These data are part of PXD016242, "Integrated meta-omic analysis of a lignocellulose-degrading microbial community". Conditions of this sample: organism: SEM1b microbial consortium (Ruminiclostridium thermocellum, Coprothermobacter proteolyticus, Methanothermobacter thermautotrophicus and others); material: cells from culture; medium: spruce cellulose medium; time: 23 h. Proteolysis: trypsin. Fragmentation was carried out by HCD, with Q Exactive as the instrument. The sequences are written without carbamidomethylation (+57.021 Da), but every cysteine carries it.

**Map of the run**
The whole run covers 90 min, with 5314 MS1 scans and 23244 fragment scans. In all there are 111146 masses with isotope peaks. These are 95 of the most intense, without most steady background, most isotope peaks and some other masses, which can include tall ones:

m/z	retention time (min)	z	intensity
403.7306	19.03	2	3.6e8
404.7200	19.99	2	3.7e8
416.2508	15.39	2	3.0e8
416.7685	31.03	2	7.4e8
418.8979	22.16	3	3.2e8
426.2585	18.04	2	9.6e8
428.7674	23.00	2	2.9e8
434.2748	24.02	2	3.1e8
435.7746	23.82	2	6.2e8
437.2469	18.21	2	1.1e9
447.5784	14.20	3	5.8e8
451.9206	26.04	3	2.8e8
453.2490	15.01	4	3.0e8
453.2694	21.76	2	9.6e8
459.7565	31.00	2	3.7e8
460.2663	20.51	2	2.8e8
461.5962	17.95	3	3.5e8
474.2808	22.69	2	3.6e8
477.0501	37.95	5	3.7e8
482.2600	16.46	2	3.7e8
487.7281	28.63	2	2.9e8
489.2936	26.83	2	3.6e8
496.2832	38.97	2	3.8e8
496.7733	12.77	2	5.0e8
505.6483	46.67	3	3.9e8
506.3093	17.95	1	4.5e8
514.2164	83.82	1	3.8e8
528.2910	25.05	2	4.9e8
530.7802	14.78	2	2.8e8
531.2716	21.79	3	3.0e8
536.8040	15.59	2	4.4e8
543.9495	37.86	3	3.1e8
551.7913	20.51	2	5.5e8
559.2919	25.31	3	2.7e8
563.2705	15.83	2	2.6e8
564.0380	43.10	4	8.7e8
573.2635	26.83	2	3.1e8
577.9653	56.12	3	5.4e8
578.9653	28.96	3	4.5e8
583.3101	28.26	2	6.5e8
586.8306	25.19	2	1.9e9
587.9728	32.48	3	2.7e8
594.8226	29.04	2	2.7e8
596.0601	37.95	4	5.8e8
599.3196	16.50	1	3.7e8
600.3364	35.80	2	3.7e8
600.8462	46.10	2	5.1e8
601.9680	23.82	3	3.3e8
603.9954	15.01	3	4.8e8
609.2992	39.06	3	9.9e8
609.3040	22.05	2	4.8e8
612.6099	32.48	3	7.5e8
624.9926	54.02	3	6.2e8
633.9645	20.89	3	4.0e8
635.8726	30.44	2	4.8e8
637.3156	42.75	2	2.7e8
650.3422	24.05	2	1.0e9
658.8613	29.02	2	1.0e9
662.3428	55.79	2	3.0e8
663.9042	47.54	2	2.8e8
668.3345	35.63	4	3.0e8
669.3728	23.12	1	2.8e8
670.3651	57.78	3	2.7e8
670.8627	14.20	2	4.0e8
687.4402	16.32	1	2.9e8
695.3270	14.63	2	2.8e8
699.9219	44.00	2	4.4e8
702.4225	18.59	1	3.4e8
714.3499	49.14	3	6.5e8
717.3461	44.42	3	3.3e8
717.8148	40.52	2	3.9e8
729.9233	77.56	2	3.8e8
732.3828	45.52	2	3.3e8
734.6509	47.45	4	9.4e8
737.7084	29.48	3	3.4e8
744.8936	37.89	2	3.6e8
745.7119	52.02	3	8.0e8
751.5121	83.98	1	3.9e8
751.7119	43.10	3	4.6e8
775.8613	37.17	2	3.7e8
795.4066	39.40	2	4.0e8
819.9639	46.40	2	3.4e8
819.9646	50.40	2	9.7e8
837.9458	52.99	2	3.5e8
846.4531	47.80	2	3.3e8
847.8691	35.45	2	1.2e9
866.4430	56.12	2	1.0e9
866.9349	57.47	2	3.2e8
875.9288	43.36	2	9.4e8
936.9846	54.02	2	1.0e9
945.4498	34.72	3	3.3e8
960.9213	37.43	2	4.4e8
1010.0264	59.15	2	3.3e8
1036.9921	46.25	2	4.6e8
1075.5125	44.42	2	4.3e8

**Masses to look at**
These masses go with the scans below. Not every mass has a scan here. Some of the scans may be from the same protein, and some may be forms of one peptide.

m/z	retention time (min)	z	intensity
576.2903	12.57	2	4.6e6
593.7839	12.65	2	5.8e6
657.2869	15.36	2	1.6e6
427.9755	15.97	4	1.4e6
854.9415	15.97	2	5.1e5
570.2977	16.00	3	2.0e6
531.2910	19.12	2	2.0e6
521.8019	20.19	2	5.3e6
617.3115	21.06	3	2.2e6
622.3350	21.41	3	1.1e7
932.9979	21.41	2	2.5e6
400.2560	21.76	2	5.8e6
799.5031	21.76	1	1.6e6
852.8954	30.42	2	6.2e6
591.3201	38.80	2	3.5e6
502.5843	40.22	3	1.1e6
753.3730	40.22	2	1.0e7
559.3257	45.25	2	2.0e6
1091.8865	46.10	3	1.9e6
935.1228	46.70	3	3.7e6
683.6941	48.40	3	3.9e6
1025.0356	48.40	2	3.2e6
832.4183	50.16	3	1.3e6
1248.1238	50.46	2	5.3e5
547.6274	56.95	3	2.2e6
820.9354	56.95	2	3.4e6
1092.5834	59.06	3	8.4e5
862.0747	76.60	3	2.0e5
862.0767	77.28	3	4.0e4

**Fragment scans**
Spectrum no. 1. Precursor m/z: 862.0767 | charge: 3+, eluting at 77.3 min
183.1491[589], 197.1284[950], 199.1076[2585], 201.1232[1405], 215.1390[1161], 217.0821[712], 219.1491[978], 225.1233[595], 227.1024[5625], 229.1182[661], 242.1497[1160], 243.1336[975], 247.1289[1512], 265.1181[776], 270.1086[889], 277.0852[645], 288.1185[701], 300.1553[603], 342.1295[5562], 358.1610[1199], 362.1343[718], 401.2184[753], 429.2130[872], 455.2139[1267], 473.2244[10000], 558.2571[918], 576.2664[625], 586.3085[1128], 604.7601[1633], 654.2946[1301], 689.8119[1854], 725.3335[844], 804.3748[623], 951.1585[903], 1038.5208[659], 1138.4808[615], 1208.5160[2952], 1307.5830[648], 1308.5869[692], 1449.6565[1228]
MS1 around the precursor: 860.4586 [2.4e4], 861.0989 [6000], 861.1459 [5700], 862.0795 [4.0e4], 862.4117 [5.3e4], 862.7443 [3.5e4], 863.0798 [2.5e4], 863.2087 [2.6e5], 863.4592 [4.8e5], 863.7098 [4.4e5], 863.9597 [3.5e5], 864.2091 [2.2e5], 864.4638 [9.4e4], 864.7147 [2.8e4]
First choice: ELGFEVEM(ox)GEAVAAVADTYLPEDL
Match confidence: fairly high
Protein: Alanine--glyoxylate aminotransferase family protein (HA285_06105, A0A7J4MWL7, Methanothermobacter thermautotrophicus)
Fragment ions:
473.22 y4
227.10 int(PE)
342.13 int(PED)
1208.52 b11
199.11 int(PE-CO)
247.13 y2
455.21 y4-H2O
1449.66 b14
358.16 y3-H2O
215.14 a2
242.15 int(AVA)
586.31 y5
243.13 b2
558.26 b5-H2O
270.11 int(ADT-H2O)
429.21 b4-H2O
265.12 int(TY)
217.08 int(DT)
288.12 int(ADT)
1308.59 b12 isotope
229.12 y2-H2O
1307.58 b12
277.09 int(EM(ox))
576.27 b5
804.37 b7
300.16 b3
225.12 b2-H2O

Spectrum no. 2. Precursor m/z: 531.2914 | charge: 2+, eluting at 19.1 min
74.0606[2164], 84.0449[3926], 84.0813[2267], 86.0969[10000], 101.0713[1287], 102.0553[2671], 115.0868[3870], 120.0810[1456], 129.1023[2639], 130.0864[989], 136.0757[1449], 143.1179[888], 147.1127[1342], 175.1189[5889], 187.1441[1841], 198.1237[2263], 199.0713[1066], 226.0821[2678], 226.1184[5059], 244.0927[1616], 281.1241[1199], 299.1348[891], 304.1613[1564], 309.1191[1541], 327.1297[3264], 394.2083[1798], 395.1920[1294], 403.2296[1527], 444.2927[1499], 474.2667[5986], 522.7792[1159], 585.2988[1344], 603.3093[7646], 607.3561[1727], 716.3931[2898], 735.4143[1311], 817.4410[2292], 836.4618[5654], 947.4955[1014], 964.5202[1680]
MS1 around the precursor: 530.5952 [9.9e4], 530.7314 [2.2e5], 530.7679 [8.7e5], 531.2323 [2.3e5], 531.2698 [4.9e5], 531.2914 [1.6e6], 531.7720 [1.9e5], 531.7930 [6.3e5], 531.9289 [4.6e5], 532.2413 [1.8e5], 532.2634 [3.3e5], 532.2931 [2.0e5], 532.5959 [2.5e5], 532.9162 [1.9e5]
First choice: PQTQYGIVR
Match confidence: high
Protein: Protein translocase subunit SecD (secD, A3DDV9, Acetivibrio thermocellus)
Fragment ions:
86.10 imm. L/I
175.12 y1
836.46 y7
226.12 b2
84.04 imm. Q-NH3
198.12 a2
74.06 imm. T
607.36 y5
964.52 y8
444.29 y4
136.08 imm. Y
735.41 y6
101.07 imm. Q
522.78 precursor-NH3++
947.50 y8-NH3

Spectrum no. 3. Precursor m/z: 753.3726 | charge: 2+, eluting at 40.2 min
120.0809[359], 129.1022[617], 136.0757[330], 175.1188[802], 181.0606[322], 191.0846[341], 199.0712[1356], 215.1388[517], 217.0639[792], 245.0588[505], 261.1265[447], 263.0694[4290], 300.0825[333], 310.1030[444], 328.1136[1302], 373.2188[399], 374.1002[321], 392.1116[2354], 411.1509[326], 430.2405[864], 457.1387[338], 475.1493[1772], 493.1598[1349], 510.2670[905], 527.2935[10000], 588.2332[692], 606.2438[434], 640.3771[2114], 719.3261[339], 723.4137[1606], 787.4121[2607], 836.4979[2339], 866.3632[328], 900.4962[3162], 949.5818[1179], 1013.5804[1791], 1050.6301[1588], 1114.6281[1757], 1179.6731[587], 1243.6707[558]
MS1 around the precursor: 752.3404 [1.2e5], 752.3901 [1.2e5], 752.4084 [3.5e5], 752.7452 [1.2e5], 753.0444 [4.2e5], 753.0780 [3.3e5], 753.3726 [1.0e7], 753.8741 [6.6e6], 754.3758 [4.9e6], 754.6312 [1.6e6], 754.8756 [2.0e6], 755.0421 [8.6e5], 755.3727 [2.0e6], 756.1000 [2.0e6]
First choice: M(ox)DETLLM(ox)IPGPTR
Match confidence: high
Protein: Alanine--glyoxylate aminotransferase family protein (HA285_06105, A0A7J4MWL7, Methanothermobacter thermautotrophicus)
Fragment ions:
527.29 y5
263.07 b2
900.50 y8
787.41 y7
392.11 b3
836.50 y8-CH4SO
640.38 y6
1013.58 y9
475.15 b4-H2O
1114.63 y10
723.41 y7-CH4SO
1050.63 y10-CH4SO
199.07 b2-CH4SO
493.16 b4
328.11 b3-CH4SO
949.58 y9-CH4SO
510.27 y5-NH3
430.24 y4
175.12 y1
588.23 b5-H2O
1179.67 y11-CH4SO
1243.67 y11
215.14 int(TL)
245.06 b2-H2O
261.13 int(LM(ox))
606.24 b5
373.22 y3
719.33 b6
866.36 b7
374.10 b3-H2O

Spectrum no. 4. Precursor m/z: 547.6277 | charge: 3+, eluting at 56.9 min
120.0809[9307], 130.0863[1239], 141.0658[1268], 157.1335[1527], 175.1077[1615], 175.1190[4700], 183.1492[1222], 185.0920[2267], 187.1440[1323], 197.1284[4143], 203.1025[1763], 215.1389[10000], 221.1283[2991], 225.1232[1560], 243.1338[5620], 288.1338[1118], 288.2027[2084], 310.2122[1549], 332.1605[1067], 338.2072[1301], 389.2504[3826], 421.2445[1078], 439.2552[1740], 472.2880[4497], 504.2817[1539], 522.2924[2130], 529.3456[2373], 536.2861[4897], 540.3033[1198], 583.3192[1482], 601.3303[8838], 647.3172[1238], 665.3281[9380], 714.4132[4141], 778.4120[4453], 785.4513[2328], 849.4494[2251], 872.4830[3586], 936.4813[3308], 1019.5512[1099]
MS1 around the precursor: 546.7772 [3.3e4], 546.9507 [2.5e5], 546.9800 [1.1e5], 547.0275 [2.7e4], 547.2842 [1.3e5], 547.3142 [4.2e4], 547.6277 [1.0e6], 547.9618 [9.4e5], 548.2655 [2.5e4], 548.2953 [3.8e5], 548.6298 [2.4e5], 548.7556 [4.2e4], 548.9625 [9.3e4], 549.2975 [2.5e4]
First choice: ELITTFSALEM(ox)TLR
Match confidence: high
Protein: Alanine--glyoxylate aminotransferase family protein (HA285_06105, A0A7J4MWL7, Methanothermobacter thermautotrophicus)
Fragment ions:
215.14 a2
665.33 y5
120.08 imm. F
601.33 y5-CH4SO
243.13 b2
536.29 y4
175.12 y1
472.29 y4-CH4SO
778.41 y6
714.41 y6-CH4SO
389.25 y3
872.48 y8-CH4SO
936.48 y8
785.45 y7-CH4SO
185.09 int(TT-H2O)
849.45 y7
288.20 y2
203.10 int(TT)
439.26 b4-H2O
175.11 int(TT-CO)
225.12 b2-H2O
338.21 b3-H2O
647.32 y5-H2O
540.30 b5-H2O
1019.55 y9-CH4SO

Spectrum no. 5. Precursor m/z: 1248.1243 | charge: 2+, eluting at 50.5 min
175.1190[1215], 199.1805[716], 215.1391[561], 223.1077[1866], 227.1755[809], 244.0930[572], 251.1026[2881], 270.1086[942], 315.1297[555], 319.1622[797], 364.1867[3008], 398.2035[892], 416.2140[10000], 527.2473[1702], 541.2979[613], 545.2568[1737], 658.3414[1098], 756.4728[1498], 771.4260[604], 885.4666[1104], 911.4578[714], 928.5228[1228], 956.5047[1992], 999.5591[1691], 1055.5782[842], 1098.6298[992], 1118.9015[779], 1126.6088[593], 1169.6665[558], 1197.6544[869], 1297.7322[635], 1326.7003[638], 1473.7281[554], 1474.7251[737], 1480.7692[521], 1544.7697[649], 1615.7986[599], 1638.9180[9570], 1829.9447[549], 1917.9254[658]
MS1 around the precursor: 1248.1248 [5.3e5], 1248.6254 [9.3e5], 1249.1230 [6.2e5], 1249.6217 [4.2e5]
First choice: SYLLTGSGTAAM(ox)EAAVANIIEPGDK
Match confidence: high
Protein: Alanine--glyoxylate aminotransferase family protein (HA285_06105, A0A7J4MWL7, Methanothermobacter thermautotrophicus)
Fragment ions:
416.21 y4
364.19 b3
251.10 b2
956.50 y9
223.11 a2
545.26 y5
527.25 y5-H2O
885.47 y8
658.34 y6
270.11 int(PGD)
398.20 y4-H2O
1197.65 y12
1055.58 y10
227.18 int(LL)
319.16 y3
1474.73 y14 isotope
199.18 int(LL-CO)
1917.93 y20
1544.77 y15
1326.70 y13
771.43 y7
1615.80 y16
1126.61 y11
215.14 int(LT)
1473.73 y14
1480.77 y15-CH4SO

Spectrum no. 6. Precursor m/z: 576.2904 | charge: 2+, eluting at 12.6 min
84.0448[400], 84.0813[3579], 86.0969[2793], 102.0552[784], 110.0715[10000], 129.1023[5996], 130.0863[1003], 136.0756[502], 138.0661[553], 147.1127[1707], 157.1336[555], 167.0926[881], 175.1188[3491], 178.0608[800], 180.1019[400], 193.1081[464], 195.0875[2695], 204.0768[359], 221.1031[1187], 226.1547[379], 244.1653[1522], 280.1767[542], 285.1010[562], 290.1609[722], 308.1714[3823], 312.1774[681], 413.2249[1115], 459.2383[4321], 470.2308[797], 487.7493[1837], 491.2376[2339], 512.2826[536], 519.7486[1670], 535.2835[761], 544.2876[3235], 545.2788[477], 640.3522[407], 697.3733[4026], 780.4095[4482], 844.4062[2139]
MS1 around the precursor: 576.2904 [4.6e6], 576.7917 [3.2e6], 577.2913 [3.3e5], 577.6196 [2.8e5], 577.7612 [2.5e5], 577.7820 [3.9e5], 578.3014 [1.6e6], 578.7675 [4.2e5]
First choice: IGHM(ox)GNITHR
Match confidence: high
Protein: Alanine--glyoxylate aminotransferase family protein (HA285_06105, A0A7J4MWL7, Methanothermobacter thermautotrophicus)
Fragment ions:
110.07 imm. H
780.41 y7-CH4SO
459.24 y8-CH4SO++
697.37 y6
308.17 b3
175.12 y1
544.29 precursor-CH4SO++
86.10 imm. L/I
195.09 int(GH)
491.24 y8++
844.41 y7
487.75 y9-CH4SO++
519.75 y9++
413.22 y3
167.09 int(GH-CO)
290.16 b3-H2O
312.18 y2
285.10 int(HM(ox))
280.18 a3
640.35 y5

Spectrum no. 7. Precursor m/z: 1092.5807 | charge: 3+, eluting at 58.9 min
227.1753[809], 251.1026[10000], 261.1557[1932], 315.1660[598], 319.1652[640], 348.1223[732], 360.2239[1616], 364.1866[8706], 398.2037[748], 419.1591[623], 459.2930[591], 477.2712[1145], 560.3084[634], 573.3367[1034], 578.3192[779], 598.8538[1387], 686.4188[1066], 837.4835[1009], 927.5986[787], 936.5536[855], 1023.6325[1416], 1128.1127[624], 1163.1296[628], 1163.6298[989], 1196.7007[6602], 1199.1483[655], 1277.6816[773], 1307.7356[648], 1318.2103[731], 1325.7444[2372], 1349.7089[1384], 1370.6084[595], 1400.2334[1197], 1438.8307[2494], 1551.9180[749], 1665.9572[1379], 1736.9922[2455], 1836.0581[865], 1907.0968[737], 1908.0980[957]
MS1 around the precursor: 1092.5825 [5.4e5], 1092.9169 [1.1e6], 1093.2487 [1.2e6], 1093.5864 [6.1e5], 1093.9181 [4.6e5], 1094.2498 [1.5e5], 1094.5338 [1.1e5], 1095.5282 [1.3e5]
Relative to scan 5, the neutral mass is about 780.49 Da heavier. The peaks in common include that scan's b2 and b3. Moved by the same mass: scan 5's y4 to 1196.70 (y12 here), y5 to 1325.74 (y13 here), y6 to 1438.83 (y14 here), y7 to 1551.92 (y15 here), y8 to 1665.96 (y16 here).
First choice: SYLLTGSGTAAM(ox)EAAVANIIEPGDKILNVVGGK
Match confidence: high
Protein: Alanine--glyoxylate aminotransferase family protein (HA285_06105, A0A7J4MWL7, Methanothermobacter thermautotrophicus)
Fragment ions:
251.10 b2
364.19 b3
1196.70 y12
1438.83 y14
1736.99 y17
1325.74 y13
261.16 y3
360.22 y4
598.85 y12++
1349.71 y28++
1665.96 y16
1400.23 y29++
477.27 b4
686.42 y7
573.34 y6
1163.63 y23++ isotope
1908.10 y19 isotope
1836.06 y18
227.18 int(LL)
927.60 y9
578.32 b5
1277.68 y26++
1551.92 y15
398.20 int(PGDK)
1907.10 y19
348.12 int(AM(ox)E)
1307.74 y13-H2O
560.31 b5-H2O
1163.13 y23++
419.16 int(AAM(ox)E)
459.29 y5

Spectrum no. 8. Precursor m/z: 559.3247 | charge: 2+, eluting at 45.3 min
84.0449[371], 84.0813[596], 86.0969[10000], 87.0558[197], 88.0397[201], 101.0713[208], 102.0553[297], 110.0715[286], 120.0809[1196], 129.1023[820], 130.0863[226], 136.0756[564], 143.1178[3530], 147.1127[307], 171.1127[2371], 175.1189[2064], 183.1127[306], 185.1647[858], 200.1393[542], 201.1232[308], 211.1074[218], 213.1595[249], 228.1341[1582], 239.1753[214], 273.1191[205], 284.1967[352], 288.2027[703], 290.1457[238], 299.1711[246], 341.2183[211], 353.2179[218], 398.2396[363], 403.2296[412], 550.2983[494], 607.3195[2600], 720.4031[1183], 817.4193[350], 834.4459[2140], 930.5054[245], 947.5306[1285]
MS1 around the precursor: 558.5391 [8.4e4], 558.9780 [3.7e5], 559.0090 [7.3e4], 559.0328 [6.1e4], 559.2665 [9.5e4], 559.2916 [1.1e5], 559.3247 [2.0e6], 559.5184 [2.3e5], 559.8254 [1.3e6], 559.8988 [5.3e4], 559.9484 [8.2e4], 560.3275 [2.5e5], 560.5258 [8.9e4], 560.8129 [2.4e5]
First choice: AVINLGFIDR
Match confidence: high
Protein: Protein translocase subunit SecD (secD, A3DDV9, Acetivibrio thermocellus)
Fragment ions:
86.10 imm. L/I
143.12 a2
607.32 y5
171.11 b2
834.45 y7
175.12 y1
228.13 int(IN)
947.53 y8
120.08 imm. F
720.40 y6
185.16 int(VI-CO)
200.14 int(IN-CO)
550.30 y4
403.23 y3
398.24 b4
284.20 b3
817.42 y7-NH3
213.16 int(VI)
930.51 y8-NH3
290.15 y2
341.22 int(INL)
273.12 y2-NH3
88.04 imm. D
87.06 imm. N

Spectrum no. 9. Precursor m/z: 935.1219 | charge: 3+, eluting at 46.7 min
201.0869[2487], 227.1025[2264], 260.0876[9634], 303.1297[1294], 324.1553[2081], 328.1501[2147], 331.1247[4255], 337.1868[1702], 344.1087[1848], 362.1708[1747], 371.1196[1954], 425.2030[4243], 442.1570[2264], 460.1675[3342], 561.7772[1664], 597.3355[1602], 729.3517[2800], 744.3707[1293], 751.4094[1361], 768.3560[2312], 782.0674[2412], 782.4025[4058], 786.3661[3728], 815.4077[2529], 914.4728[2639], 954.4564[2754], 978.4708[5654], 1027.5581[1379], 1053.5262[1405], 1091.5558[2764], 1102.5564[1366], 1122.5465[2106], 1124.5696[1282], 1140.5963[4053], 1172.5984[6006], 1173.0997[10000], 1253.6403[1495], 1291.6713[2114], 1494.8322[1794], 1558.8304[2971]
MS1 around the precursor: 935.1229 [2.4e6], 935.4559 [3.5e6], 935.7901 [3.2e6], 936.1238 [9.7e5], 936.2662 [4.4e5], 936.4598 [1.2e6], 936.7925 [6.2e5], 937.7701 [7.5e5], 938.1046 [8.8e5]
First choice: SGDAEPPETPYTPAVSLIYAM(ox)HEALK
Match confidence: fairly high
Protein: Alanine--glyoxylate aminotransferase family protein (HA285_06105, A0A7J4MWL7, Methanothermobacter thermautotrophicus)
Fragment ions:
1173.10 y21++ isotope
260.09 b3
1172.60 y21++
978.47 y8
331.12 b4
425.20 int(PPET)
1140.60 y21-CH4SO++
460.17 b5
1558.83 y14
1091.56 y9
914.47 y8-CH4SO
815.41 y7
442.16 b5-H2O
328.15 int(PET)
1291.67 y11
324.16 int(EPP)
1494.83 y14-CH4SO
362.17 int(TPY)
597.34 y5
1027.56 y9-CH4SO
751.41 y7-CH4SO
303.13 a4
744.37 y6

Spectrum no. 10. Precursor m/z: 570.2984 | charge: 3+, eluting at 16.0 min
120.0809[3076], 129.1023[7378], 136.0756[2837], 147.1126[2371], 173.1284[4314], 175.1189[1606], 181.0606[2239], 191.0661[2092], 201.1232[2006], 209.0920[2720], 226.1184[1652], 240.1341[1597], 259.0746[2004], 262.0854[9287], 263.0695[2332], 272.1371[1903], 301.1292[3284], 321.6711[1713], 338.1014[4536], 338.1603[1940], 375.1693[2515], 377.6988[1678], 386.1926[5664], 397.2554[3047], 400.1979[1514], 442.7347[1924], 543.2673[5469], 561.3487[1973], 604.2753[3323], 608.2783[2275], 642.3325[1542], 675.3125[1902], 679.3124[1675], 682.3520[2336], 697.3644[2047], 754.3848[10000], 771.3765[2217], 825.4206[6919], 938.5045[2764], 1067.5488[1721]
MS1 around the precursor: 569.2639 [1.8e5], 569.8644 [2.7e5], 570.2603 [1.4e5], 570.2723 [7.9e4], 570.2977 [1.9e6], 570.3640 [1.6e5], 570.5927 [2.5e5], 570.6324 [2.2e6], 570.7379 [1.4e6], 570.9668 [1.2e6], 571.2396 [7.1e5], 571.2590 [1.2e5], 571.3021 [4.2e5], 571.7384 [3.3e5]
First choice: NKYHVELAGGQDHLK
Match confidence: high
Protein: Alanine--glyoxylate aminotransferase family protein (HA285_06105, A0A7J4MWL7, Methanothermobacter thermautotrophicus)
Fragment ions:
754.38 y7
129.10 y1-H2O
825.42 y8
386.19 b6++
543.27 b4
301.13 int(YH)
397.26 y3
136.08 imm. Y
938.50 y9
147.11 y1
771.38 b6
697.36 y6
442.73 b7++
272.14 b4++
1067.55 y10
321.67 b5++
377.70 y7++
226.12 b2-NH3
642.33 b5
400.20 int(YHV)

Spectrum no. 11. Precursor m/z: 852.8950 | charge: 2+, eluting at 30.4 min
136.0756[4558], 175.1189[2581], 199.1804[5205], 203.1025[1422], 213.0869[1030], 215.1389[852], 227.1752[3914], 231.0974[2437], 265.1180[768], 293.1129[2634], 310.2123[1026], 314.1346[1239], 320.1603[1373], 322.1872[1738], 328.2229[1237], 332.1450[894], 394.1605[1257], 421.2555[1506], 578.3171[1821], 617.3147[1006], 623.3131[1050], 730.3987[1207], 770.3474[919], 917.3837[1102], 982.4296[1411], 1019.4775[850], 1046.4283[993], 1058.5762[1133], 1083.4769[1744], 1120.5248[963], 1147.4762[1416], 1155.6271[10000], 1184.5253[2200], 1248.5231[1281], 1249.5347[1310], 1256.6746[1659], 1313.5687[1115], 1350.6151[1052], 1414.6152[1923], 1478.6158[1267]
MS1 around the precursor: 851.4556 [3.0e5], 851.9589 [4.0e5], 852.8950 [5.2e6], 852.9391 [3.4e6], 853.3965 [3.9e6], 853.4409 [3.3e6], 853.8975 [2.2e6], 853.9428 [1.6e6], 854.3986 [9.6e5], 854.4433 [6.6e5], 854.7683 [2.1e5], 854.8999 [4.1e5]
First choice: ILTETTEM(ox)M(ox)SDVFR
Match confidence: high
Protein: Alanine--glyoxylate aminotransferase family protein (HA285_06105, A0A7J4MWL7, Methanothermobacter thermautotrophicus)
Fragment ions:
199.18 a2
227.18 b2
175.12 y1
1184.53 y10-CH4SO
1414.62 y12-CH4SO
1083.48 y9-CH4SO
322.19 y2
421.26 y3
1147.48 y9
982.43 y8-CH4SO
1249.53 y10 isotope
1248.52 y10
1478.62 y12
314.13 int(TET-H2O)
328.22 b3
1313.57 y11-CH4SO
917.38 y7
623.31 y5
310.21 b3-H2O
1046.43 y8
770.35 y6
332.15 int(TET)
Further peaks fit a co-eluting peptide: GVYETPGGTILYAAHR, 2+, precursor 852.94. Ions: b3 320.16, y5 617.31, y6 730.40, y10 1058.58, y11 1155.63, y12 1256.67

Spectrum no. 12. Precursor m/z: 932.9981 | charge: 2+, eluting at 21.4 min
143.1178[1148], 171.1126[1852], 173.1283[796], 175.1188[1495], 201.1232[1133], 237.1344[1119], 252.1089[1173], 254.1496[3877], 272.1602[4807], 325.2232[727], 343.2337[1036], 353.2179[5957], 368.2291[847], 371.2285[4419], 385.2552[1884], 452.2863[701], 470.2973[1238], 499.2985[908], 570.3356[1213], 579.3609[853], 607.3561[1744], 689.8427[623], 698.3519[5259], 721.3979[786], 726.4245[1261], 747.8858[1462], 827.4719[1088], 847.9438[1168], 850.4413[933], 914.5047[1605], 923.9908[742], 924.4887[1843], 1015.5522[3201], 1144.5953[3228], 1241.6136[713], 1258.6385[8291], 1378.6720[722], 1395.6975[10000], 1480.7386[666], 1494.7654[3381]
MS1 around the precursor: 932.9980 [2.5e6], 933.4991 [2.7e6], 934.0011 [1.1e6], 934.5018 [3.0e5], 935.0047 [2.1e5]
First choice: AVTVVHNETSTGVANPIR
Match confidence: high
Protein: Alanine--glyoxylate aminotransferase family protein (HA285_06105, A0A7J4MWL7, Methanothermobacter thermautotrophicus)
Fragment ions:
1395.70 y13
1258.64 y12
353.22 b4-H2O
698.35 y13++
272.16 b3
371.23 b4
254.15 b3-H2O
1494.77 y14
1144.60 y11
1015.55 y10
385.26 y3
171.11 b2
924.49 precursor-NH3++
607.36 b6
914.50 y9
175.12 y1
747.89 y14++
726.42 y7
470.30 b5
570.34 y5
252.11 int(HN)
847.94 y16++
143.12 a2
201.12 int(VT)
237.13 int(VH)
827.47 y8
343.23 a4
850.44 b8
499.30 y4
579.36 a6
368.23 y3-NH3
173.13 int(VT-CO)
721.40 b7
923.99 precursor-H2O++
1378.67 y13-NH3
1241.61 y12-NH3
452.29 b5-H2O
1480.74 b15
689.84 y13-NH3++

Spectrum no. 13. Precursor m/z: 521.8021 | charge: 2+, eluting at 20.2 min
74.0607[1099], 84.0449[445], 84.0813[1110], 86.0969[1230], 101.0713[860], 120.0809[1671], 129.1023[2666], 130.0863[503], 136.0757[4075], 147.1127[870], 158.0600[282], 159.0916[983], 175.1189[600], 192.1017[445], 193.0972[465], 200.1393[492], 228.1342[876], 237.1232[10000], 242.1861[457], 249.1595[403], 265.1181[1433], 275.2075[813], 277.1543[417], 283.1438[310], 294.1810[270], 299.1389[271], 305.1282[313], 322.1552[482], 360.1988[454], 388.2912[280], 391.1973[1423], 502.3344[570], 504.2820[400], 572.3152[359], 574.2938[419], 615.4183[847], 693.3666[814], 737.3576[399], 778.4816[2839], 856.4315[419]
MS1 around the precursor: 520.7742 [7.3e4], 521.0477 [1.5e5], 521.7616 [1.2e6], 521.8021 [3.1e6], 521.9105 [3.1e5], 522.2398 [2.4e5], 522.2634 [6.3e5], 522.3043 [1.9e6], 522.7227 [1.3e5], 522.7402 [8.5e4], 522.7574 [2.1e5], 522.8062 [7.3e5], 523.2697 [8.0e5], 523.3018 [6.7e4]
First choice: TYYLNLKK
Match confidence: high
Protein: Alanine--glyoxylate aminotransferase family protein (HA285_06105, A0A7J4MWL7, Methanothermobacter thermautotrophicus)
Fragment ions:
237.12 a2
136.08 imm. Y
778.48 y6
129.10 y1-H2O
265.12 b2
391.20 int(YLN)
86.10 imm. L/I
84.08 imm. K-NH3
74.06 a1
228.13 int(LN)
147.11 y1
615.42 y5
275.21 y2
502.33 y4
130.09 y1-NH3
200.14 int(LN-CO)
242.19 int(LK)
277.15 int(YL)
249.16 int(YL-CO)
504.28 int(YLNL)
388.29 y3

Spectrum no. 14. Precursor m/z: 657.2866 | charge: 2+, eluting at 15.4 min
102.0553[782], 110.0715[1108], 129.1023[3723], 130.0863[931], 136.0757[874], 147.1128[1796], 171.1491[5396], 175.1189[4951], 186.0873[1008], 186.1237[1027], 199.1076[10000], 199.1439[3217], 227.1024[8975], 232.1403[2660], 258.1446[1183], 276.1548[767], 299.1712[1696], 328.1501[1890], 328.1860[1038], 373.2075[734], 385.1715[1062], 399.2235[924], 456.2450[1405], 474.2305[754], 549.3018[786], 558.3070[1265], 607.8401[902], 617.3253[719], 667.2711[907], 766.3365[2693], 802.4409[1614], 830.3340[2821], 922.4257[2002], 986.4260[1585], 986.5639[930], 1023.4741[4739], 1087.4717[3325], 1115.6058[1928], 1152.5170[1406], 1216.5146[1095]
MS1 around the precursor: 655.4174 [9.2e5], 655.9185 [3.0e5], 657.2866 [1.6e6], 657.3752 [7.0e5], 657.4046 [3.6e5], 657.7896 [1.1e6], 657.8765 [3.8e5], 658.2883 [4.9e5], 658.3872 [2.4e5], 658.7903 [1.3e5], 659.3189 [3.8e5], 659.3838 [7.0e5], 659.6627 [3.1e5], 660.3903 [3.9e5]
First choice: PETGVYEM(ox)TDR
Match confidence: high
Protein: Protein translocase subunit SecD (secD, A3DDV9, Acetivibrio thermocellus)
Fragment ions:
199.11 a2
227.10 b2
175.12 y1
1023.47 y9-CH4SO
1087.47 y9
830.33 y6
766.34 y6-CH4SO
922.43 y8-CH4SO
328.15 b3
986.43 y8
1152.52 y10-CH4SO
258.14 int(TGV)
1216.51 y10
385.17 b4
667.27 y5
136.08 imm. Y
102.06 imm. E
474.23 y4-CH4SO

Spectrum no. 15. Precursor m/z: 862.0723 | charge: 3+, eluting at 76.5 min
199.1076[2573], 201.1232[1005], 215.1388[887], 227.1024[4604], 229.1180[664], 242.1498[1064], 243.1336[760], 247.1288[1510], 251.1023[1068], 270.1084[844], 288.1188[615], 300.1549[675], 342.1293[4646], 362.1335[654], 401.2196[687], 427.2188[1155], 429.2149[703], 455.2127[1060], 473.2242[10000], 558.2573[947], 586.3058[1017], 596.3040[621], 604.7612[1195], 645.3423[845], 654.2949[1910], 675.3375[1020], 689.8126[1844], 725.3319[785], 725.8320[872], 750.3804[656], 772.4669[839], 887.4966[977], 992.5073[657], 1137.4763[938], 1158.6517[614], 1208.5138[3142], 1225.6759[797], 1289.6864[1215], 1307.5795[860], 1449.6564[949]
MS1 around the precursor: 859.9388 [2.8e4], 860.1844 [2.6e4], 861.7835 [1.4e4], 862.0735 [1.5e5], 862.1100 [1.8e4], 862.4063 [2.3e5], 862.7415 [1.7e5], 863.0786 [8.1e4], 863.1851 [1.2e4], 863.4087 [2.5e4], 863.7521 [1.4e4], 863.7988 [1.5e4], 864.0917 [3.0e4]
The same precursor as scan 1. Shared peaks include scan 1's b2, b3, b11, b12, b14, y2, y4 and y5.
First choice: ELGFEVEM(ox)GEAVAAVADTYLPEDL
Match confidence: fairly high
Protein: Alanine--glyoxylate aminotransferase family protein (HA285_06105, A0A7J4MWL7, Methanothermobacter thermautotrophicus)
Fragment ions:
473.22 y4
342.13 int(PED)
227.10 int(PE)
1208.51 b11
199.11 int(PE-CO)
247.13 y2
242.15 int(AVA)
455.21 y4-H2O
675.34 b6
586.31 y5
1449.66 b14
558.26 b5-H2O
1137.48 b10
215.14 a2
1307.58 b12
270.11 int(ADT-H2O)
243.13 b2
429.21 b4-H2O
300.15 b3
229.12 y2-H2O
288.12 int(ADT)

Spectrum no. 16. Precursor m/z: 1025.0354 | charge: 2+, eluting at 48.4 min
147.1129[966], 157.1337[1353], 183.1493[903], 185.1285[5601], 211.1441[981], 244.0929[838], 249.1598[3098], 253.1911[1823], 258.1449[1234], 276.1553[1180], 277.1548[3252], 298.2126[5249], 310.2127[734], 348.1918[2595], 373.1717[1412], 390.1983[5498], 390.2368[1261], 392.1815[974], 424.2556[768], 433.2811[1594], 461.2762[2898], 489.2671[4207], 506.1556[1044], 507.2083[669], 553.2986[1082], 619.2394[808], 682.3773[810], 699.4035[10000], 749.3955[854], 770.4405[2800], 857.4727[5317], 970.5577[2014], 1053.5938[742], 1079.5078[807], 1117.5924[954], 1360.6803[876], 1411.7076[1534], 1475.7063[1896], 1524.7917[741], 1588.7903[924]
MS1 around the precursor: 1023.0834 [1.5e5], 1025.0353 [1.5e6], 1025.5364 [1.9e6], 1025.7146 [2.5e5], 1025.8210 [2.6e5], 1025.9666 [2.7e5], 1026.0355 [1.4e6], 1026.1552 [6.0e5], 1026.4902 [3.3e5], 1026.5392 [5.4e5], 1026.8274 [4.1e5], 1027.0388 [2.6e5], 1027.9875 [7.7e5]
First choice: IAIYLDDQM(ox)ISAPIVNEK
Match confidence: high
Protein: Protein translocase subunit SecD (secD, A3DDV9, Acetivibrio thermocellus)
Fragment ions:
699.40 y6
185.13 b2
390.20 y3
857.47 y8
298.21 b3
489.27 y4
277.15 int(IY)
249.16 int(IY-CO)
461.28 b4
770.44 y7
348.19 int(AIY)
970.56 y9
1475.71 y13
433.28 a4
1411.71 y13-CH4SO
373.17 y3-NH3
157.13 a2
390.24 int(IYL)
258.14 y2-H2O
276.16 y2
553.30 int(PIVNE)
506.16 int(DDQM(ox))
211.14 int(PI)
392.18 int(YLD)
147.11 y1
1117.59 y10
1588.79 y14
183.15 int(PI-CO)
1360.68 y12
244.09 int(DQ)
682.38 y6-NH3
1079.51 b9
424.26 int(PIVN)
1053.59 y10-CH4SO
1524.79 y14-CH4SO
310.21 int(PIV)
507.21 int(YLDD)

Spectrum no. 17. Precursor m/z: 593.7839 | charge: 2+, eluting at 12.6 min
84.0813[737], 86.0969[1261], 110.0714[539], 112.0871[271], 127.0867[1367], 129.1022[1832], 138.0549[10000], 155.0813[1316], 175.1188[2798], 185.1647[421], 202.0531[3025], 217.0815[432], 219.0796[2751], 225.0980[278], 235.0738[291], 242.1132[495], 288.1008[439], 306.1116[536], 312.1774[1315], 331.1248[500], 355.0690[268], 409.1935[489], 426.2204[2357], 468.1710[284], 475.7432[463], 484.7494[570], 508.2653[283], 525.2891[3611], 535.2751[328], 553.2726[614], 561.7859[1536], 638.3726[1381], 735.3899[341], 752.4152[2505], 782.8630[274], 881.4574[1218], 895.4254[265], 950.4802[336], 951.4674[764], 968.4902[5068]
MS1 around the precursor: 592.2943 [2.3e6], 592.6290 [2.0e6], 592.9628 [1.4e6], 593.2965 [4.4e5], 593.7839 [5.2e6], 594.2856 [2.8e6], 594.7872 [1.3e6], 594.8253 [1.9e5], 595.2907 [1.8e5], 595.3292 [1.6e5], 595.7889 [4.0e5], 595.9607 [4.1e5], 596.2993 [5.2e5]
First choice: AM(ox)SENIVNHR
Match confidence: high
Protein: Alanine--glyoxylate aminotransferase family protein (HA285_06105, A0A7J4MWL7, Methanothermobacter thermautotrophicus)
Fragment ions:
968.49 y8
525.29 y4
175.12 y1
219.08 b2
752.42 y6
426.22 y3
561.79 precursor-CH4SO++
638.37 y5
155.08 b2-CH4SO
312.18 y2
86.10 imm. L/I
881.46 y7
951.47 y8-NH3
484.75 y8++
110.07 imm. H
306.11 b3
331.12 int(SEN)
242.11 b3-CH4SO
409.19 y3-NH3
475.74 y8-H2O++
288.10 b3-H2O
217.08 int(SE)
735.39 y6-NH3
950.48 y8-H2O
235.07 int(M(ox)S)
508.27 y4-NH3
112.09 imm. R-NH3

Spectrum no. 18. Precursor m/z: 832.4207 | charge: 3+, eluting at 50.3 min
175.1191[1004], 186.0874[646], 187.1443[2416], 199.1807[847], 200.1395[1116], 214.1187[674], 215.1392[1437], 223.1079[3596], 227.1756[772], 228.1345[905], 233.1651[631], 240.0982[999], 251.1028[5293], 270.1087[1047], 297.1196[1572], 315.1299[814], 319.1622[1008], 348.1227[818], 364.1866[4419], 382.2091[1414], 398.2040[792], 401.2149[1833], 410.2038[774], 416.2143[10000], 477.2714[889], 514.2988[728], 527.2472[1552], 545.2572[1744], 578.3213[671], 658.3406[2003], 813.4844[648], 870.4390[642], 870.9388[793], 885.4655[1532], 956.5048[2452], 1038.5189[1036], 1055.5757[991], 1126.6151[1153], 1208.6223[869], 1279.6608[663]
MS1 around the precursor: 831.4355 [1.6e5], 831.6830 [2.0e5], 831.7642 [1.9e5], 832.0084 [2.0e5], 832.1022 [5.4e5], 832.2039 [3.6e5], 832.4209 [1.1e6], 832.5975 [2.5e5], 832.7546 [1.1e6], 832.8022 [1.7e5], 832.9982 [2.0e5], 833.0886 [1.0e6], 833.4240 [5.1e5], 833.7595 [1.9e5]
Same neutral mass as scan 5, at another charge and at about the same time. Shared peaks include scan 5's y3, y4, y5, y6, y8, y9, y10 and y11.
First choice: SYLLTGSGTAAM(ox)EAAVANIIEPGDK
Match confidence: high
Protein: Alanine--glyoxylate aminotransferase family protein (HA285_06105, A0A7J4MWL7, Methanothermobacter thermautotrophicus)
Fragment ions:
416.21 y4
251.10 b2
364.19 b3
223.11 a2
956.50 y9
187.14 int(LT-CO)
658.34 y6
545.26 y5
527.25 y5-H2O
885.47 y8
215.14 int(LT)
1126.62 y11
200.14 int(NI-CO)
270.11 int(PGD)
319.16 y3
1055.58 y10
228.13 int(NI)
477.27 b4
199.18 int(LL-CO)
348.12 int(AM(ox)E)
398.20 y4-H2O
227.18 int(LL)
578.32 b5
186.09 int(AN)

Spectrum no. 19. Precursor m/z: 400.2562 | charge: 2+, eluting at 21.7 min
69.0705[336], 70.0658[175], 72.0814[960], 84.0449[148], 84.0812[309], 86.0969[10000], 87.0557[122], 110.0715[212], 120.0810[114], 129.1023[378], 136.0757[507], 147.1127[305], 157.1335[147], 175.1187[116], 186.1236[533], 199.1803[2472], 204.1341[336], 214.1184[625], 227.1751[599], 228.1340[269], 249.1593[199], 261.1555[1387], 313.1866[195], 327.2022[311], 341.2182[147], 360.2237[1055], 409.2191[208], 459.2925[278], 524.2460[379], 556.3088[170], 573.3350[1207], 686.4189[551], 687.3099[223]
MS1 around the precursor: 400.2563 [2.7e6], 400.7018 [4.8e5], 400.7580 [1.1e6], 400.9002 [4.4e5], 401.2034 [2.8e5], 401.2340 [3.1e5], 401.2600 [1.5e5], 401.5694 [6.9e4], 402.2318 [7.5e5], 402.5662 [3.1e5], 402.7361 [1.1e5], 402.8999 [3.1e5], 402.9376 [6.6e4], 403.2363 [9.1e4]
Relative to scan 7, this peptide measures about 2476.22 Da lighter. The peaks in common include scan 7's y3, y4, y5, y6 and y7.
First choice: ILNVVGGK
Match confidence: high
Protein: Alanine--glyoxylate aminotransferase family protein (HA285_06105, A0A7J4MWL7, Methanothermobacter thermautotrophicus)
Fragment ions:
86.10 imm. L/I
199.18 a2
261.16 y3
573.34 y6
360.22 y4
72.08 imm. V
214.12 int(NV)
227.18 b2
686.42 y7
186.12 y2-H2O
129.10 y1-H2O
204.13 y2
327.20 int(LNV)
84.08 imm. K-NH3
147.11 y1
459.29 y5
228.13 int(LN)
313.19 int(NVV)
556.31 y6-NH3
341.22 b3
87.06 imm. N

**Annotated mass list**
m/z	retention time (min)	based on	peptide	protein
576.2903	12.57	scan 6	IGHM(ox)GNITHR	Alanine--glyoxylate aminotransferase family protein (A0A7J4MWL7)
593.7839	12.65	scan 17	AM(ox)SENIVNHR	Alanine--glyoxylate aminotransferase family protein (A0A7J4MWL7)
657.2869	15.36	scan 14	PETGVYEM(ox)TDR	secD
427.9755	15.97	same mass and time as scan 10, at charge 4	NKYHVELAGGQDHLK	Alanine--glyoxylate aminotransferase family protein (A0A7J4MWL7)
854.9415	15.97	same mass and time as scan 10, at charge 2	NKYHVELAGGQDHLK	Alanine--glyoxylate aminotransferase family protein (A0A7J4MWL7)
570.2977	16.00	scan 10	NKYHVELAGGQDHLK	Alanine--glyoxylate aminotransferase family protein (A0A7J4MWL7)
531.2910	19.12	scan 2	PQTQYGIVR	secD
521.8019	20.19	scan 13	TYYLNLKK	Alanine--glyoxylate aminotransferase family protein (A0A7J4MWL7)
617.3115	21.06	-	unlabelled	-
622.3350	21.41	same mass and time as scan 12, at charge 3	AVTVVHNETSTGVANPIR	Alanine--glyoxylate aminotransferase family protein (A0A7J4MWL7)
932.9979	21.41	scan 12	AVTVVHNETSTGVANPIR	Alanine--glyoxylate aminotransferase family protein (A0A7J4MWL7)
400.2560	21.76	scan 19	ILNVVGGK	Alanine--glyoxylate aminotransferase family protein (A0A7J4MWL7)
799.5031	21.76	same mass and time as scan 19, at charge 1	ILNVVGGK	Alanine--glyoxylate aminotransferase family protein (A0A7J4MWL7)
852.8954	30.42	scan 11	ILTETTEM(ox)M(ox)SDVFR	Alanine--glyoxylate aminotransferase family protein (A0A7J4MWL7)
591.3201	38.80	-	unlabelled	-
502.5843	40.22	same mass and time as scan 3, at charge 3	M(ox)DETLLM(ox)IPGPTR	Alanine--glyoxylate aminotransferase family protein (A0A7J4MWL7)
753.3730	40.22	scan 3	M(ox)DETLLM(ox)IPGPTR	Alanine--glyoxylate aminotransferase family protein (A0A7J4MWL7)
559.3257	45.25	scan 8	AVINLGFIDR	secD
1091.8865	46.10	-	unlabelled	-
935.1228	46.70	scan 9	SGDAEPPETPYTPAVSLIYAM(ox)HEALK	Alanine--glyoxylate aminotransferase family protein (A0A7J4MWL7)
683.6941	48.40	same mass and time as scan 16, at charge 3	IAIYLDDQM(ox)ISAPIVNEK	secD
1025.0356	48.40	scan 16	IAIYLDDQM(ox)ISAPIVNEK	secD
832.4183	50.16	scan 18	SYLLTGSGTAAM(ox)EAAVANIIEPGDK	Alanine--glyoxylate aminotransferase family protein (A0A7J4MWL7)
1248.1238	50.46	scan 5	SYLLTGSGTAAM(ox)EAAVANIIEPGDK	Alanine--glyoxylate aminotransferase family protein (A0A7J4MWL7)
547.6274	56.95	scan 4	ELITTFSALEM(ox)TLR	Alanine--glyoxylate aminotransferase family protein (A0A7J4MWL7)
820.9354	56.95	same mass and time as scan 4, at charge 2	ELITTFSALEM(ox)TLR	Alanine--glyoxylate aminotransferase family protein (A0A7J4MWL7)
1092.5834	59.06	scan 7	SYLLTGSGTAAM(ox)EAAVANIIEPGDKILNVVGGK	Alanine--glyoxylate aminotransferase family protein (A0A7J4MWL7)
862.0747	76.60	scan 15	ELGFEVEM(ox)GEAVAAVADTYLPEDL	Alanine--glyoxylate aminotransferase family protein (A0A7J4MWL7)
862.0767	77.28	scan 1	ELGFEVEM(ox)GEAVAAVADTYLPEDL	Alanine--glyoxylate aminotransferase family protein (A0A7J4MWL7)

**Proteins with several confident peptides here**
- Scans 1, 3, 4, 5, 6, 7, 9, 10, 11, 12, 13, 15, 17, 18 and 19: 13 peptides of Alanine--glyoxylate aminotransferase family protein (HA285_06105, A0A7J4MWL7, Methanothermobacter thermautotrophicus). These scans cover residues 1-13, 21-30, 37-50, 55-87, 131-148, 219-226, 230-255, 318-332 and 338-385 of its 385 residues.
- Scans 2, 8, 14 and 16: 4 peptides of Protein translocase subunit SecD (secD, A3DDV9, Acetivibrio thermocellus). These scans cover residues 140-150, 167-175, 198-215 and 222-231 of its 445 residues.